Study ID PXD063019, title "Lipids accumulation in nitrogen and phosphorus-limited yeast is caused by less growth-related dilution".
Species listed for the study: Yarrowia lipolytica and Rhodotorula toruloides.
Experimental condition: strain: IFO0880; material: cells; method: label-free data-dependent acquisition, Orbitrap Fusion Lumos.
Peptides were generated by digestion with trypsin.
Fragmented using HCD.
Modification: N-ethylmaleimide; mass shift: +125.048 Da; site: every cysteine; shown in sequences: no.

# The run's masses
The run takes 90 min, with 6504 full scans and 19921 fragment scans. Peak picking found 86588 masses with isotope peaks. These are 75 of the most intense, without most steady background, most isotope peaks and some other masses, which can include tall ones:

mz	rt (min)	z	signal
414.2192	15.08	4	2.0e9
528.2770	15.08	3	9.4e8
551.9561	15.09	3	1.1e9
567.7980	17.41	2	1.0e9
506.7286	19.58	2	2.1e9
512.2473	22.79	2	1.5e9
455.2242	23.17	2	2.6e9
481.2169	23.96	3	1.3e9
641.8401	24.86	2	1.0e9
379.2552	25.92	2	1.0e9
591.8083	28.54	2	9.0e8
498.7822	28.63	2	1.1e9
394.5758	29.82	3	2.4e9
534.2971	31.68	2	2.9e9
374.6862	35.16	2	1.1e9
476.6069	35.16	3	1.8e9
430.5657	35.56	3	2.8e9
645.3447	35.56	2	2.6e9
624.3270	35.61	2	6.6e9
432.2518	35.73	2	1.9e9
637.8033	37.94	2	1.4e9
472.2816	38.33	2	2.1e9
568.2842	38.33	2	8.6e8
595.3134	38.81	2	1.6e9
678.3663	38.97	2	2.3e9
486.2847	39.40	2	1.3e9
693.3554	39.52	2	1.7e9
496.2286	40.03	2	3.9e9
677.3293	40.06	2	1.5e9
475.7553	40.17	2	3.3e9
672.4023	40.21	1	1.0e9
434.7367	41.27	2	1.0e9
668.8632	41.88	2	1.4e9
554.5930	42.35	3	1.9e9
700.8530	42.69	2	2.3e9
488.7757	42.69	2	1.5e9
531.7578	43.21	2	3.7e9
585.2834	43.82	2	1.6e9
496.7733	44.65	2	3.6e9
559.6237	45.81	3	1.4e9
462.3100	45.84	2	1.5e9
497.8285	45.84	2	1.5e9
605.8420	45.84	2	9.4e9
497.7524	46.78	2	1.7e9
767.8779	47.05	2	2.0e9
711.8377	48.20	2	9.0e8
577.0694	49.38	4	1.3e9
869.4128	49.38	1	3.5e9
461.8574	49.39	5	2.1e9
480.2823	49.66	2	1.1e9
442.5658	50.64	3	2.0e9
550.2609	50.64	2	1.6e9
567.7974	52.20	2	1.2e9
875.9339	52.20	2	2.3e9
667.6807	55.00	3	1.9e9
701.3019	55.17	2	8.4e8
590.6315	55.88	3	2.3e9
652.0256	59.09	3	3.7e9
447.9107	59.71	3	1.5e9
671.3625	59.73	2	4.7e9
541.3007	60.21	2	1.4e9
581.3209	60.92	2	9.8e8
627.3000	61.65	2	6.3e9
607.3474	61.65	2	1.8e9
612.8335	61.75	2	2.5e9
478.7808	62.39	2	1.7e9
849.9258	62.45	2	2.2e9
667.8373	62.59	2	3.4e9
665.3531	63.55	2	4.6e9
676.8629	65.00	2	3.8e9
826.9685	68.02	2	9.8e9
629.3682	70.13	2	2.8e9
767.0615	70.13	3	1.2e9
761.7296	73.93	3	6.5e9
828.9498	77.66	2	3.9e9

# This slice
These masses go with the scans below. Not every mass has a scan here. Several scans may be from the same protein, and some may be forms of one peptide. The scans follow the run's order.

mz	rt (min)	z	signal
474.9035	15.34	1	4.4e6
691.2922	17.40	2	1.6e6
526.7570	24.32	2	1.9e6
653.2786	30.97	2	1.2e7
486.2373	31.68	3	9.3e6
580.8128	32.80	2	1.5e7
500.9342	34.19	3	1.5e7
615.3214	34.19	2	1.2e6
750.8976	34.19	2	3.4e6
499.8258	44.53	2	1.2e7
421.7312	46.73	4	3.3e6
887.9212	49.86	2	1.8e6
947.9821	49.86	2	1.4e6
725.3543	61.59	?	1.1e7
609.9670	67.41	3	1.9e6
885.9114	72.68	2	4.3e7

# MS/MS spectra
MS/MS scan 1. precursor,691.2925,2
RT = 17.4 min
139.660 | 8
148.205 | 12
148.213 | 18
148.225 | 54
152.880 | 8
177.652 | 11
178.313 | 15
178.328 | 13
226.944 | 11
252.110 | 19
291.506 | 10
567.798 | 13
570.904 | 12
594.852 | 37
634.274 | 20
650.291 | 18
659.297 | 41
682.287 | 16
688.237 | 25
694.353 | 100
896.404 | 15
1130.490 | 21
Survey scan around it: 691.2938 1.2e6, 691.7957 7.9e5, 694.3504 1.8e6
Proposed sequence: MDFYMTSFDPK
Est. probability: 60%
Runners-up: none of these (confidence 40%)
Peak identities:
  694.353 y6
  688.237 b5
  682.287 precursor-H2O(2+)

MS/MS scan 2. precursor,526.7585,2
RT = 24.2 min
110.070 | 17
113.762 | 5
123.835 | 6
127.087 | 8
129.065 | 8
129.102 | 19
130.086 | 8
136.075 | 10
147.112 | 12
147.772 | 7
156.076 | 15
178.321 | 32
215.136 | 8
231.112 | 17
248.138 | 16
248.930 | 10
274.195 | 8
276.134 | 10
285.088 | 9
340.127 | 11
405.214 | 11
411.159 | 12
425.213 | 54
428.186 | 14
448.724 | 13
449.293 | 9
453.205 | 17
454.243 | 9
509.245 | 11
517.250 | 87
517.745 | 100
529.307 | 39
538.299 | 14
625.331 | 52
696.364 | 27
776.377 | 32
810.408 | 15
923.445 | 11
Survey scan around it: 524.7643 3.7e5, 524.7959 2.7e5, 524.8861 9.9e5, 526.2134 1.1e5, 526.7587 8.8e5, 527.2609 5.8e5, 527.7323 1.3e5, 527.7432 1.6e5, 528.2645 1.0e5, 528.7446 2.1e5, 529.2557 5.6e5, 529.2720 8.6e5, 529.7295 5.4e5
Proposed sequence: AGNNASLPTAH
Est. probability: 99%
Peak identities:
  517.745 precursor-H2O(2+)
  425.213 y4
  625.331 y6
  696.364 y7
  110.070 immonium H
  156.076 y1
  810.408 y8
  538.299 y5
  428.186 b5
  411.159 b5-NH3
  340.127 b4-NH3
  129.065 b2

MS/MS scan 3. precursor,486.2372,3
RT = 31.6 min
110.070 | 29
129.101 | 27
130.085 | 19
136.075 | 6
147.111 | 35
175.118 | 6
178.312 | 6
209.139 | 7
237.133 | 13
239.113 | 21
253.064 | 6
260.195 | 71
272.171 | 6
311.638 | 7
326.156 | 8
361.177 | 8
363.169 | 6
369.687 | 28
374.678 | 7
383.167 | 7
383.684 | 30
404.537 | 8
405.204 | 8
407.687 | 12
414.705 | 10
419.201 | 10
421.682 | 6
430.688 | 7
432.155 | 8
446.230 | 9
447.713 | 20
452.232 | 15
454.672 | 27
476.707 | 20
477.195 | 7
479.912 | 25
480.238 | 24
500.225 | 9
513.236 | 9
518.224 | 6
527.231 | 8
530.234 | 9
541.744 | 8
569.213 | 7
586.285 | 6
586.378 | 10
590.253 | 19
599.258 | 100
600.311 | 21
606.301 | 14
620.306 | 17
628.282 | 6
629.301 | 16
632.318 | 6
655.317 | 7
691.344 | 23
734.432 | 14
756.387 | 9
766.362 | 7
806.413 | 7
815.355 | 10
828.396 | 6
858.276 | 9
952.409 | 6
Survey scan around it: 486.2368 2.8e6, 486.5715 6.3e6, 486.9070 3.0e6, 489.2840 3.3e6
Proposed sequence: SGTHFVHAGMGDIK
Est. probability: 50%
Runners-up: SGTHFVHAGMGDLK (confidence 50%)
Mass alone cannot separate the I and L versions.
Peak identities for the first candidate:
  599.258 b12(2+)
  260.195 y2
  147.111 y1
  383.684 b7(2+)
  110.070 immonium H
  129.101 y1-H2O
  480.238 precursor-H2O(3+)
  691.344 y7
  239.113 internal TH
  447.713 b9(2+)
  590.253 b12-H2O(2+)
  130.085 y1-NH3
  620.306 y6
  629.301 b6
  606.301 y11(2+)
  237.133 internal VH
  414.705 y8(2+)
  419.201 b8(2+)
  530.234 b5
  513.236 b10(2+)
  404.537 y11(3+)
  541.744 b11(2+)
  383.167 b4
  766.362 b7
  209.139 internal VH-CO
  374.678 b7-H2O(2+)
  828.396 y8

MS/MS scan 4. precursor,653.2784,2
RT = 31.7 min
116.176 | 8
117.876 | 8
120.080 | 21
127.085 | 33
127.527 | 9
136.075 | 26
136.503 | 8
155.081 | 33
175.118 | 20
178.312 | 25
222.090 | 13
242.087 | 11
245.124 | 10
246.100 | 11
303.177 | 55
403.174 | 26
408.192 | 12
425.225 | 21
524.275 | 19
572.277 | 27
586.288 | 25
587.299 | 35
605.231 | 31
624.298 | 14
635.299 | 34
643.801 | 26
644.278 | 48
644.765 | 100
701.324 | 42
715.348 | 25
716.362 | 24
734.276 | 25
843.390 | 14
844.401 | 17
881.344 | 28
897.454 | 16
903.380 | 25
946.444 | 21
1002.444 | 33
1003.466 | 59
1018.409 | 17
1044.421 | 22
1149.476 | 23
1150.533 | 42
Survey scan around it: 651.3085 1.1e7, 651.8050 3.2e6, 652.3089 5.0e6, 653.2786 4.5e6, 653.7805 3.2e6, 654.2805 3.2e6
Proposed sequence: RMDSDEFYSR
Est. probability: 99%
Peak identities:
  644.765 precursor-NH3(2+)
  644.278 precursor-H2O(2+)
  701.324 y5
  605.231 b5
  881.344 b7
  572.277 y4
  403.174 b3
  136.075 immonium Y
  734.276 b6
  903.380 y7
  120.080 immonium F
  175.118 y1
  1018.409 y8
  408.192 y3-NH3
  245.124 y2-NH3

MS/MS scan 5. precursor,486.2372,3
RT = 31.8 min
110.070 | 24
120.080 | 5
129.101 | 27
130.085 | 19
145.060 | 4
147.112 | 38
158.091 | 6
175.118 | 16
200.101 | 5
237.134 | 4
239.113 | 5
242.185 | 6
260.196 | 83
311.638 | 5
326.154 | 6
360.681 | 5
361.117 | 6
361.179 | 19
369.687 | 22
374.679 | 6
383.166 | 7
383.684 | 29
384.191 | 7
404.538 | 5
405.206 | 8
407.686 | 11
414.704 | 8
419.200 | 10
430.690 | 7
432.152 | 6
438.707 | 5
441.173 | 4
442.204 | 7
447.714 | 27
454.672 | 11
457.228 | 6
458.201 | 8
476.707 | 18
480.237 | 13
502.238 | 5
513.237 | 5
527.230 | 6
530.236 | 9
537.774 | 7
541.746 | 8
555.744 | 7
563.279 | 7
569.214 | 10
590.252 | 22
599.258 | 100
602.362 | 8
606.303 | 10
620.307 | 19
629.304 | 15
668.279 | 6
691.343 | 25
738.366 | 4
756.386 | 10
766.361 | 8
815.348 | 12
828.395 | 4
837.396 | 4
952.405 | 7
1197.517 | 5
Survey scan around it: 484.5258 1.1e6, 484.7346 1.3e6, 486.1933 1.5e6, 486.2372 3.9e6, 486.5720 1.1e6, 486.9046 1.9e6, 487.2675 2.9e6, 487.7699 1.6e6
Proposed sequence: SGTHFVHAGMGDIK
Est. probability: 50%
Runners-up: SGTHFVHAGMGDLK (confidence 50%)
Mass alone cannot separate the I and L versions.
Peak identities for the first candidate:
  599.258 b12(2+)
  260.196 y2
  147.112 y1
  383.684 b7(2+)
  129.101 y1-H2O
  447.714 b9(2+)
  691.343 y7
  110.070 immonium H
  590.252 b12-H2O(2+)
  620.307 y6
  130.085 y1-NH3
  629.304 b6
  480.237 precursor-H2O(3+)
  606.303 y11(2+)
  419.200 b8(2+)
  530.236 b5
  766.361 b7
  414.704 y8(2+)
  541.746 b11(2+)
  383.166 b4
  563.279 y5
  537.774 y10(2+)
  457.228 y13(3+)
  374.679 b7-H2O(2+)
  242.185 y2-H2O
  361.117 internal GMGD
  1197.517 b12
  120.080 immonium F
  404.538 y11(3+)
  239.113 internal TH
  502.238 a5
  513.237 b10(2+)
  438.707 b9-H2O(2+)
  837.396 b8
  738.366 a7
  828.395 y8
  237.134 internal VH
  145.060 b2

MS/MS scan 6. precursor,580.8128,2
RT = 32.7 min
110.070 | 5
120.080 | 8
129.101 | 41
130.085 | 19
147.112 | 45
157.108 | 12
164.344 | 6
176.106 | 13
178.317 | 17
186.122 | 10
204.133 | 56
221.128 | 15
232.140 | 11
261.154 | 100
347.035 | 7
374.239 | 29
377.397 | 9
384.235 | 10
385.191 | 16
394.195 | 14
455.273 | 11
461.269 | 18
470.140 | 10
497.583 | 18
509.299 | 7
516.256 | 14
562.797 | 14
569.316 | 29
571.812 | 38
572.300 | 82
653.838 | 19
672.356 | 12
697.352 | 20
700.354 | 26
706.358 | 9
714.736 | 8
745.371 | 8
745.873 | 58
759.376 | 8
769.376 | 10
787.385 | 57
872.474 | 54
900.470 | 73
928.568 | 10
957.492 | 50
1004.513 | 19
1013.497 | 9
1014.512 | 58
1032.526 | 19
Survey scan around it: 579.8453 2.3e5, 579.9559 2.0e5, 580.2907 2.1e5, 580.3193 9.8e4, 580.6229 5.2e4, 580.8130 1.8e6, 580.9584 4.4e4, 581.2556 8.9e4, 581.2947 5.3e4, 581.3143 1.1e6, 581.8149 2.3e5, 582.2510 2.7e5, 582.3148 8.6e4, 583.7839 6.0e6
Proposed sequence: RNIANMSLGGK
Est. probability: 99%
Peak identities:
  261.154 y3
  572.300 precursor-NH3(2+)
  900.470 b8
  1014.512 b10
  787.385 b7
  204.133 y2
  872.474 y9-H2O
  957.492 b9
  147.112 y1
  129.101 y1-H2O
  571.812 precursor-H2O(2+)
  374.239 y4
  569.316 b5
  700.354 b6
  130.085 y1-NH3
  1004.513 y10
  461.269 y5
  385.191 b7-H2O(2+)
  394.195 b7(2+)
  672.356 a6
  455.273 b4
  186.122 y2-H2O
  769.376 b7-H2O
  384.235 b3
  706.358 y7
  759.376 y8-H2O

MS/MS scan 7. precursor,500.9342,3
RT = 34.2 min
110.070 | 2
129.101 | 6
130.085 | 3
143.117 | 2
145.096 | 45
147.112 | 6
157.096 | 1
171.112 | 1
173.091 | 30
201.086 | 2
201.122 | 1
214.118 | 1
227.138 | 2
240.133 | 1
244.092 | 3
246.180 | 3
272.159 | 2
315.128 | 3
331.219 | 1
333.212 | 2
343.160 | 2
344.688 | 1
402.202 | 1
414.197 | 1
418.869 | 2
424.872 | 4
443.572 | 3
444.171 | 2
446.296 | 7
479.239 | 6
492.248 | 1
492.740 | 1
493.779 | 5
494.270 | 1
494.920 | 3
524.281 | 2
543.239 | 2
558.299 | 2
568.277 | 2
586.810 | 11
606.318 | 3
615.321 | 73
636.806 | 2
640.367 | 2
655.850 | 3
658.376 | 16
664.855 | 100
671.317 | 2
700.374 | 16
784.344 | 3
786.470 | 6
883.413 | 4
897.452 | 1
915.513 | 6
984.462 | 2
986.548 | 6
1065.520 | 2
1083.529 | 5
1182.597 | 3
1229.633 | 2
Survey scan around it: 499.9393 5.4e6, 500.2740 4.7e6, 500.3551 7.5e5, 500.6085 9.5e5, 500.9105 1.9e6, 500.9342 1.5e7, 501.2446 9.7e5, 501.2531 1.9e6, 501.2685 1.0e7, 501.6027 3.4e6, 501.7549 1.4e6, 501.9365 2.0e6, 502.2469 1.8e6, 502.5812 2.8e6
Proposed sequence: TAVGGEAEKPDLSVK
Est. probability: 99%
Peak identities:
  664.855 y13(2+)
  615.321 y12(2+)
  145.096 a2
  173.091 b2
  700.374 y14(2+)
  658.376 y6
  586.810 y11(2+)
  446.296 y4
  129.101 y1-H2O
  786.470 y7
  147.112 y1
  915.513 y8
  986.548 y9
  493.779 y9(2+)
  655.850 y13-H2O(2+)
  315.128 internal GGEA
  443.572 y13(3+)
  130.085 y1-NH3
  606.318 y12-H2O(2+)
  244.092 internal GGE
  246.180 y2
  143.117 internal AV-CO
  1229.633 y12
  333.212 y3
  272.159 b3
  558.299 y10(2+)
  640.367 y6-H2O
  343.160 internal VGGE
  201.086 internal EA
  201.122 internal LS
  171.112 internal AV
  157.096 internal VG
  214.118 internal VGG

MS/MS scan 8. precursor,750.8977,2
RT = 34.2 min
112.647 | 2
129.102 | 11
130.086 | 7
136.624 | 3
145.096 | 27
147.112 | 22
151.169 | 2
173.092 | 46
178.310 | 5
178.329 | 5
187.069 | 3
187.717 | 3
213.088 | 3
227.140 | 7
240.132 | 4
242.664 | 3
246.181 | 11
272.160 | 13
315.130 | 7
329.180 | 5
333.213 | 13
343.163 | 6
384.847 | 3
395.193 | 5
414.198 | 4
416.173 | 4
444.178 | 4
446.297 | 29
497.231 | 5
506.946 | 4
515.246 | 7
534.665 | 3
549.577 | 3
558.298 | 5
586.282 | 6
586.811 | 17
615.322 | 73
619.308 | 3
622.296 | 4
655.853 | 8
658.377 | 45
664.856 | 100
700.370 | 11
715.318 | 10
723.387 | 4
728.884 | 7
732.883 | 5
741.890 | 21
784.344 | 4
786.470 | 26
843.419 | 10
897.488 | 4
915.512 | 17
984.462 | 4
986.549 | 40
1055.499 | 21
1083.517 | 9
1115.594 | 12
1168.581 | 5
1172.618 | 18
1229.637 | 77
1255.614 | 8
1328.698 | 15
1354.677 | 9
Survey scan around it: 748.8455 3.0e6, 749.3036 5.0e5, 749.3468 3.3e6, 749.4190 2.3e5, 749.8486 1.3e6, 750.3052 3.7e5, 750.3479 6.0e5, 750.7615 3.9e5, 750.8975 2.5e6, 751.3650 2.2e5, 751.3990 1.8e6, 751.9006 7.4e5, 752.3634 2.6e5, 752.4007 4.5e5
The same neutral mass as scan 7, in a different charge state and at about the same time. Shared peaks include scan 7's y8, y9, y10(2+), y11(2+), y12, y12(2+), y13(2+) and y14(2+).
Proposed sequence: TAVGGEAEKPDLSVK
Est. probability: 99%
Peak identities:
  664.856 y13(2+)
  1229.637 y12
  615.322 y12(2+)
  173.092 b2
  658.377 y6
  986.549 y9
  446.297 y4
  145.096 a2
  786.470 y7
  147.112 y1
  1055.499 b11
  741.890 precursor-H2O(2+)
  1172.618 y11
  586.811 y11(2+)
  915.512 y8
  1328.698 y13
  272.160 b3
  333.213 y3
  1115.594 y10
  246.181 y2
  700.370 y14(2+)
  129.102 y1-H2O
  715.318 b8
  843.419 b9
  1354.677 b14
  1255.614 b13
  655.853 y13-H2O(2+)
  130.086 y1-NH3
  515.246 b6
  315.130 internal GGEA
  343.163 internal VGGE
  586.282 b7
  329.180 b4
  497.231 b6-H2O
  1168.581 b12
  558.298 y10(2+)
  213.088 internal PD
  619.308 b13-H2O(2+)
  187.069 internal GE

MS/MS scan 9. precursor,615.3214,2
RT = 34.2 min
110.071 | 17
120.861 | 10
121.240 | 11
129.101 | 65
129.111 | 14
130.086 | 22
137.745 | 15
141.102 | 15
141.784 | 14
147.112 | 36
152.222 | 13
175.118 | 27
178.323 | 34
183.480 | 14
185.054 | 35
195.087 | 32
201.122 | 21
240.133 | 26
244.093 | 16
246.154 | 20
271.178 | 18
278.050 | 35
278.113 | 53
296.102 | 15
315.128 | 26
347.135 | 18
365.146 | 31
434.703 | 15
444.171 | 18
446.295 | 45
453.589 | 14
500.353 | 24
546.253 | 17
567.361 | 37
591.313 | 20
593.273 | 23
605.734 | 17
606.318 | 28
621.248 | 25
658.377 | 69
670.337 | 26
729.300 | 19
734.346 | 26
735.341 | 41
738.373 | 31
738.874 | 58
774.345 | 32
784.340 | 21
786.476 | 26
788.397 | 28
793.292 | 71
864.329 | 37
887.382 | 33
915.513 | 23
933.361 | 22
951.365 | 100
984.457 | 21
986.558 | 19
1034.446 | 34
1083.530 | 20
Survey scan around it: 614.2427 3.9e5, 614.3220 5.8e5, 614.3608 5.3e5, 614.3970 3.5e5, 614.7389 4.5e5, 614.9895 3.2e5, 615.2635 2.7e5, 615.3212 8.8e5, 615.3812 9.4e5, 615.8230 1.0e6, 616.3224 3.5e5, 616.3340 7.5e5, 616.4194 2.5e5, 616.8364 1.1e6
Against scan 7, the neutral mass is about 271.15 Da lighter. The two peak together, so the shorter may have broken off the longer in the ion source. The peaks in common include scan 7's y1, y4, y6, y7, y8 and y9.
Proposed sequence: GGEAEKPDLSVK
Est. probability: 99%
Peak identities:
  658.377 y6
  129.101 y1-H2O
  446.295 y4
  147.112 y1
  606.318 precursor-H2O(2+)
  786.476 y7
  315.128 b4
  915.513 y8
  130.086 y1-NH3
  784.340 b8
  984.457 b10
  1083.530 b11
  986.558 y9
  444.171 b5
  244.093 b3

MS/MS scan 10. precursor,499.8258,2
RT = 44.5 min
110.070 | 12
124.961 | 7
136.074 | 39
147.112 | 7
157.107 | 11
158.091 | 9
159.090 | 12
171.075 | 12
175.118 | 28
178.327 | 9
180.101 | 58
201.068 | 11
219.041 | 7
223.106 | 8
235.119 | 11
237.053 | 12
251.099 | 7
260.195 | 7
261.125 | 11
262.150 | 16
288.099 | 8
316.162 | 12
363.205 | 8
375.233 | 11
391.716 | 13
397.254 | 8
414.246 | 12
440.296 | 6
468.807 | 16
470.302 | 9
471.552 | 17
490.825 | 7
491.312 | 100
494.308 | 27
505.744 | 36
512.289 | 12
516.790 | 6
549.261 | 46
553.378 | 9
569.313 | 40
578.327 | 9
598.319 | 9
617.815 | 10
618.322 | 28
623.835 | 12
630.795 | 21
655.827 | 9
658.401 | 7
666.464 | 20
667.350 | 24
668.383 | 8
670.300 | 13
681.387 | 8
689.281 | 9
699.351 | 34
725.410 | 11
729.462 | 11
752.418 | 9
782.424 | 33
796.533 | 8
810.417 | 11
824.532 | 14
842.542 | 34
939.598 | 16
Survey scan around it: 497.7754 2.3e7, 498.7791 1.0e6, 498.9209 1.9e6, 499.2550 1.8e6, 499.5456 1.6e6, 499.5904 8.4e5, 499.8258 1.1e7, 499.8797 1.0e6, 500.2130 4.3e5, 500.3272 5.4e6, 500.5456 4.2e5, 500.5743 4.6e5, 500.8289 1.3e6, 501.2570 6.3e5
Proposed sequence: RLAVLIGTR
Est. probability: 90%
Peak identities:
  491.312 precursor-NH3(2+)
  842.542 y8
  175.118 y1
  666.464 b6
  824.532 b8
  316.162 y3-NH3
  729.462 y7
  157.107 y1-H2O
  158.091 y1-NH3
  553.378 b5
  796.533 a8
  490.825 precursor-H2O(2+)
  440.296 b4

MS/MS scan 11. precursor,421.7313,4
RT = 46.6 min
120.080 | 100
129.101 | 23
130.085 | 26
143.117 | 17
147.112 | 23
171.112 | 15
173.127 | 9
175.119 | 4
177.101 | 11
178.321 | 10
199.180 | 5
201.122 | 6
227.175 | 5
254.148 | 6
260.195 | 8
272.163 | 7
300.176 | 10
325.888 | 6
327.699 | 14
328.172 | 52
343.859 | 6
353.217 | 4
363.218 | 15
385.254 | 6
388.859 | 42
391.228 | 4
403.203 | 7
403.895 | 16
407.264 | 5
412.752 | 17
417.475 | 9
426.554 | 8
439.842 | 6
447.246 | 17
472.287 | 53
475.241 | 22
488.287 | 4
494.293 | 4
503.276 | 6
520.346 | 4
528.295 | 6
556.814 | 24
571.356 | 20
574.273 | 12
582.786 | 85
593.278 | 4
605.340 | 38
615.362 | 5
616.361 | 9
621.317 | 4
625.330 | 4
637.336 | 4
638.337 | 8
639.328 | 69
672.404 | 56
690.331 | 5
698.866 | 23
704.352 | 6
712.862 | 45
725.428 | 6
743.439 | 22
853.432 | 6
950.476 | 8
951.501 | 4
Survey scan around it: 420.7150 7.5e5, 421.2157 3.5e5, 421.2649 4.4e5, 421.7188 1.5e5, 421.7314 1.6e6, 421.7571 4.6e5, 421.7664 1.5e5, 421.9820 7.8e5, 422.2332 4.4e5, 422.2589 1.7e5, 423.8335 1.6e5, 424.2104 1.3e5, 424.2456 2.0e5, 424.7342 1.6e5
Proposed sequence: RGNFPHRPSDLFLK
Est. probability: 99%
Peak identities:
  120.080 immonium F
  582.786 b10(2+)
  639.328 b11(2+)
  328.172 b3
  712.862 b12(2+)
  388.859 b10(3+)
  605.340 y10(2+)
  130.085 y1-NH3
  556.814 y9(2+)
  147.112 y1
  129.101 y1-H2O
  475.241 b4
  447.246 a4
  403.895 y10(3+)
  574.273 b10-NH3(2+)
  300.176 a3
  417.475 precursor-NH3(4+)
  260.195 y2
  426.554 b11(3+)
  704.352 b12-NH3(2+)
  407.264 y3
  690.331 internal PHRPSD
  520.346 y4
  488.287 y8(2+)

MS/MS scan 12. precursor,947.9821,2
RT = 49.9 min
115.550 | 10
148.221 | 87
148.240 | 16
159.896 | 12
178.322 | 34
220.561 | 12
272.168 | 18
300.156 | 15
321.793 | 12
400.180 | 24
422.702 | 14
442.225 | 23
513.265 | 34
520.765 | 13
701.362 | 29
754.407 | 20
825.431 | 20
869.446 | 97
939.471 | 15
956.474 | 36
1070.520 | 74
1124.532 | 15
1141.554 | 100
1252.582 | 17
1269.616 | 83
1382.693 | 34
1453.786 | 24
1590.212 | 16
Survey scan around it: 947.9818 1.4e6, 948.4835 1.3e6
Proposed sequence: AALDAALQANSPAGPSSTPR
Est. probability: 90%
Peak identities:
  1141.554 y12
  869.446 y9
  1269.616 y13
  1070.520 y11
  956.474 y10
  513.265 b6
  1382.693 y14
  701.362 y7
  442.225 b5
  825.431 b9
  754.407 b8
  272.168 y2
  1252.582 y13-NH3
  300.156 internal ALD
  1124.532 y12-NH3
  939.471 b10

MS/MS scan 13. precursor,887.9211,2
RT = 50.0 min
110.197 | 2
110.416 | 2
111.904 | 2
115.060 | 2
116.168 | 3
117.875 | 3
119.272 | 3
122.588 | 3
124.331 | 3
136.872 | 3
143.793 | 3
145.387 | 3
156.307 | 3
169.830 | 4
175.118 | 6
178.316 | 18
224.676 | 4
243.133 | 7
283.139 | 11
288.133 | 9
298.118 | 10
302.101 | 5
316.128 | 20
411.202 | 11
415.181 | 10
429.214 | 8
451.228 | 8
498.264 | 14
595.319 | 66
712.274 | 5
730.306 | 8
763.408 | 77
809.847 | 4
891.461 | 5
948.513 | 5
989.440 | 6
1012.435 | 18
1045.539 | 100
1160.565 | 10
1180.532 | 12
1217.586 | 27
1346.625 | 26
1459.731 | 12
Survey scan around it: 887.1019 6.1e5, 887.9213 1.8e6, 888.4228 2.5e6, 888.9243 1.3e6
Proposed sequence: EWLEGDPGQPAPPPER
Est. probability: 50%
Runners-up: EWIEGDPGQPAPPPER (confidence 50%)
Mass alone cannot separate the I and L versions.
Peak identities for the first candidate:
  1045.539 y10
  763.408 y7
  595.319 y5
  1217.586 y12
  1346.625 y13
  316.128 b2
  1012.435 b9
  498.264 y4
  1459.731 y14
  1180.532 b11
  411.202 b3-H2O
  283.139 internal PGQ
  415.181 internal LEGD
  298.118 b2-H2O
  1160.565 y11
  288.133 a2
  451.228 internal PGQPA
  429.214 b3
  730.306 b6
  243.133 internal LE
  175.118 y1
  891.461 y8

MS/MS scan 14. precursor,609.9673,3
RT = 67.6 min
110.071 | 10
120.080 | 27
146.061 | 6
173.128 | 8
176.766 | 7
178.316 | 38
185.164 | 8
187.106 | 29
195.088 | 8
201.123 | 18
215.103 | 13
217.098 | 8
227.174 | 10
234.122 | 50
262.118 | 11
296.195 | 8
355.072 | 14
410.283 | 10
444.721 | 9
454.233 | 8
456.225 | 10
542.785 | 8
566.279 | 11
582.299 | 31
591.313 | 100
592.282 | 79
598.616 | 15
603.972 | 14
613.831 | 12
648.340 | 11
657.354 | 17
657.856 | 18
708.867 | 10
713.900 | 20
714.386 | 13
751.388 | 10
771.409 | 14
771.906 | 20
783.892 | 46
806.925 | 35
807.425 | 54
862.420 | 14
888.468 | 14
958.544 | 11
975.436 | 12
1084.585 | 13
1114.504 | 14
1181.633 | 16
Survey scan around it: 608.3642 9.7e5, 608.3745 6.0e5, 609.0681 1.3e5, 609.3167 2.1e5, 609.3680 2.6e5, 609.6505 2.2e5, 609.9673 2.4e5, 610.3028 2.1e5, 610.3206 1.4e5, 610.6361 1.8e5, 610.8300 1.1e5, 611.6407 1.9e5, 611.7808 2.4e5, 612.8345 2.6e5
Proposed sequence: NFGDVNPPVHAWATFR
Est. probability: 85%
Runners-up: none of these (confidence 15%)
Peak identities:
  591.313 y10(2+)
  234.122 a2
  783.892 y14(2+)
  582.299 y10-H2O(2+)
  120.080 immonium F
  1181.633 y10
  603.972 precursor-H2O(3+)
  1084.585 y9
  648.340 y11(2+)
  262.118 b2
  751.388 y6
  110.071 immonium H
  444.721 y7(2+)
  542.785 y9(2+)

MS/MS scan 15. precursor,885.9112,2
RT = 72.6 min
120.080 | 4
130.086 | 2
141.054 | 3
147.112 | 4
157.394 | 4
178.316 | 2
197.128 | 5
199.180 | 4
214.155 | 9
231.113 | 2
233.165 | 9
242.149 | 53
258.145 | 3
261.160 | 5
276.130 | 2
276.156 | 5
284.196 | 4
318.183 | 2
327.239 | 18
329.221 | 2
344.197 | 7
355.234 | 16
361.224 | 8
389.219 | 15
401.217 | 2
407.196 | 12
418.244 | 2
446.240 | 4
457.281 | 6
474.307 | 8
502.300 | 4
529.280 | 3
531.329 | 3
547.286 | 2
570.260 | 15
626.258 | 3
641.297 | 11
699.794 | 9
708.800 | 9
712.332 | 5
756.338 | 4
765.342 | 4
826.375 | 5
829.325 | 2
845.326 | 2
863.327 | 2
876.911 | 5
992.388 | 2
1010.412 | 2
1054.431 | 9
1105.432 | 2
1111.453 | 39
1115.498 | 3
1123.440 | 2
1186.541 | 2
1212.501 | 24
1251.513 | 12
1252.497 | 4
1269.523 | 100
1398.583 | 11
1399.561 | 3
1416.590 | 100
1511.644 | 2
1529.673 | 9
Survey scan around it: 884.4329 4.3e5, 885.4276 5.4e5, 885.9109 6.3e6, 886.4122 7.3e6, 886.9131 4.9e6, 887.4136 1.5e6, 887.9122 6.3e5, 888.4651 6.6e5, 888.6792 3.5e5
Proposed sequence: AGIIFGTGCNAAYMEK
Est. probability: 99%
Peak identities:
  1416.590 y12
  1269.523 y11
  242.149 b3
  1111.453 y9
  1212.501 y10
  327.239 a4
  355.234 b4
  570.260 y4
  1251.513 y11-H2O
  407.196 y3
  1398.583 y12-H2O
  641.297 y5
  1529.673 y13
  214.155 a3
  699.794 y12-H2O(2+)
  708.800 y12(2+)
  233.165 internal IF-CO
  1054.431 y8
  474.307 a5
  261.160 internal IF
  712.332 y6
  826.375 y7
  276.156 y2
  876.911 precursor-H2O(2+)
  502.300 b5
  1252.497 y11-NH3
  765.342 y13(2+)
  756.338 y13-H2O(2+)
  284.196 internal GII
  120.080 immonium F
  147.112 y1
  258.145 y2-H2O
  626.258 y11-H2O(2+)
  1399.561 y12-NH3
  318.183 internal IFG
  130.086 y1-NH3

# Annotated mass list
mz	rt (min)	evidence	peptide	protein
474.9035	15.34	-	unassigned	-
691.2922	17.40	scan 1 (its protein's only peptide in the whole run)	MDFYMTSFDPK (uncertain)	Proteophosphoglycan ppg4 (A0A0K3CEW9), if the peptide is right (rests on one peptide)
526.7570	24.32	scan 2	AGNNASLPTAH	HECT-type E3 ubiquitin transferase (A0A0K3CEP6)
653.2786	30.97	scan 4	RMDSDEFYSR	RHTO0S09e05226g1_1 (A0A061B9F3)
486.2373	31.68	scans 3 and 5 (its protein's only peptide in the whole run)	SGTHFVHAGMGDIK (I or L uncertain)	BY PROTMAP: gi|342321004|gb|EGU12942.1| 2-dehydropantoate 2-reductase [Rhodotorula glutinis ATCC 204091] (A0A0K3CEW0) (rests on one peptide)
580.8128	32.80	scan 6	RNIANMSLGGK	RHTO0S09e05226g1_1 (A0A061B9F3)
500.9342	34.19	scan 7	TAVGGEAEKPDLSVK	PLD phosphodiesterase domain-containing protein (A0A2T0A0C4)
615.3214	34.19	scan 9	GGEAEKPDLSVK	PLD phosphodiesterase domain-containing protein (A0A2T0A0C4)
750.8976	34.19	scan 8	TAVGGEAEKPDLSVK	PLD phosphodiesterase domain-containing protein (A0A2T0A0C4)
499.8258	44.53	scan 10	RLAVLIGTR	Phosphotransferase (A0A0K3C5R0)
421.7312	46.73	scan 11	RGNFPHRPSDLFLK	PLD phosphodiesterase domain-containing protein (A0A2T0A0C4)
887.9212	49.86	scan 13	EWLEGDPGQPAPPPER (I or L uncertain)	RHTO0S09e05226g1_1 (A0A061B9F3)
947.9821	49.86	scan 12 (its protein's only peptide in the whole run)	AALDAALQANSPAGPSSTPR	RHTO0S04e11034g1_1 (A0A061AQL6) (rests on one peptide)
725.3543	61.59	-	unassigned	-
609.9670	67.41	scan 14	NFGDVNPPVHAWATFR	RHTO0S09e05226g1_1 (A0A061B9F3)
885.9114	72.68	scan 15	AGIIFGTGCNAAYMEK	Phosphotransferase (A0A0K3C5R0)

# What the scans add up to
- Scans 4, 6, 13 and 14: 4 peptides of RHTO0S09e05226g1_1 (RHTO0S_09e05226g, A0A061B9F3). These scans cover residues 681-690, 724-739, 812-827 and 1022-1032 of its 1274 residues.
- Scans 7, 8, 9 and 11: 3 peptides of PLD phosphodiesterase domain-containing protein (AAT19DRAFT_10310, A0A2T0A0C4). These scans cover residues 149-162 and 552-566 of its 893 residues.
- Scans 10 and 15: 2 peptides of Phosphotransferase (FGENESH: predicted gene_2.69, A0A0K3C5R0). These scans cover residues 269-284 and 422-430 of its 525 residues.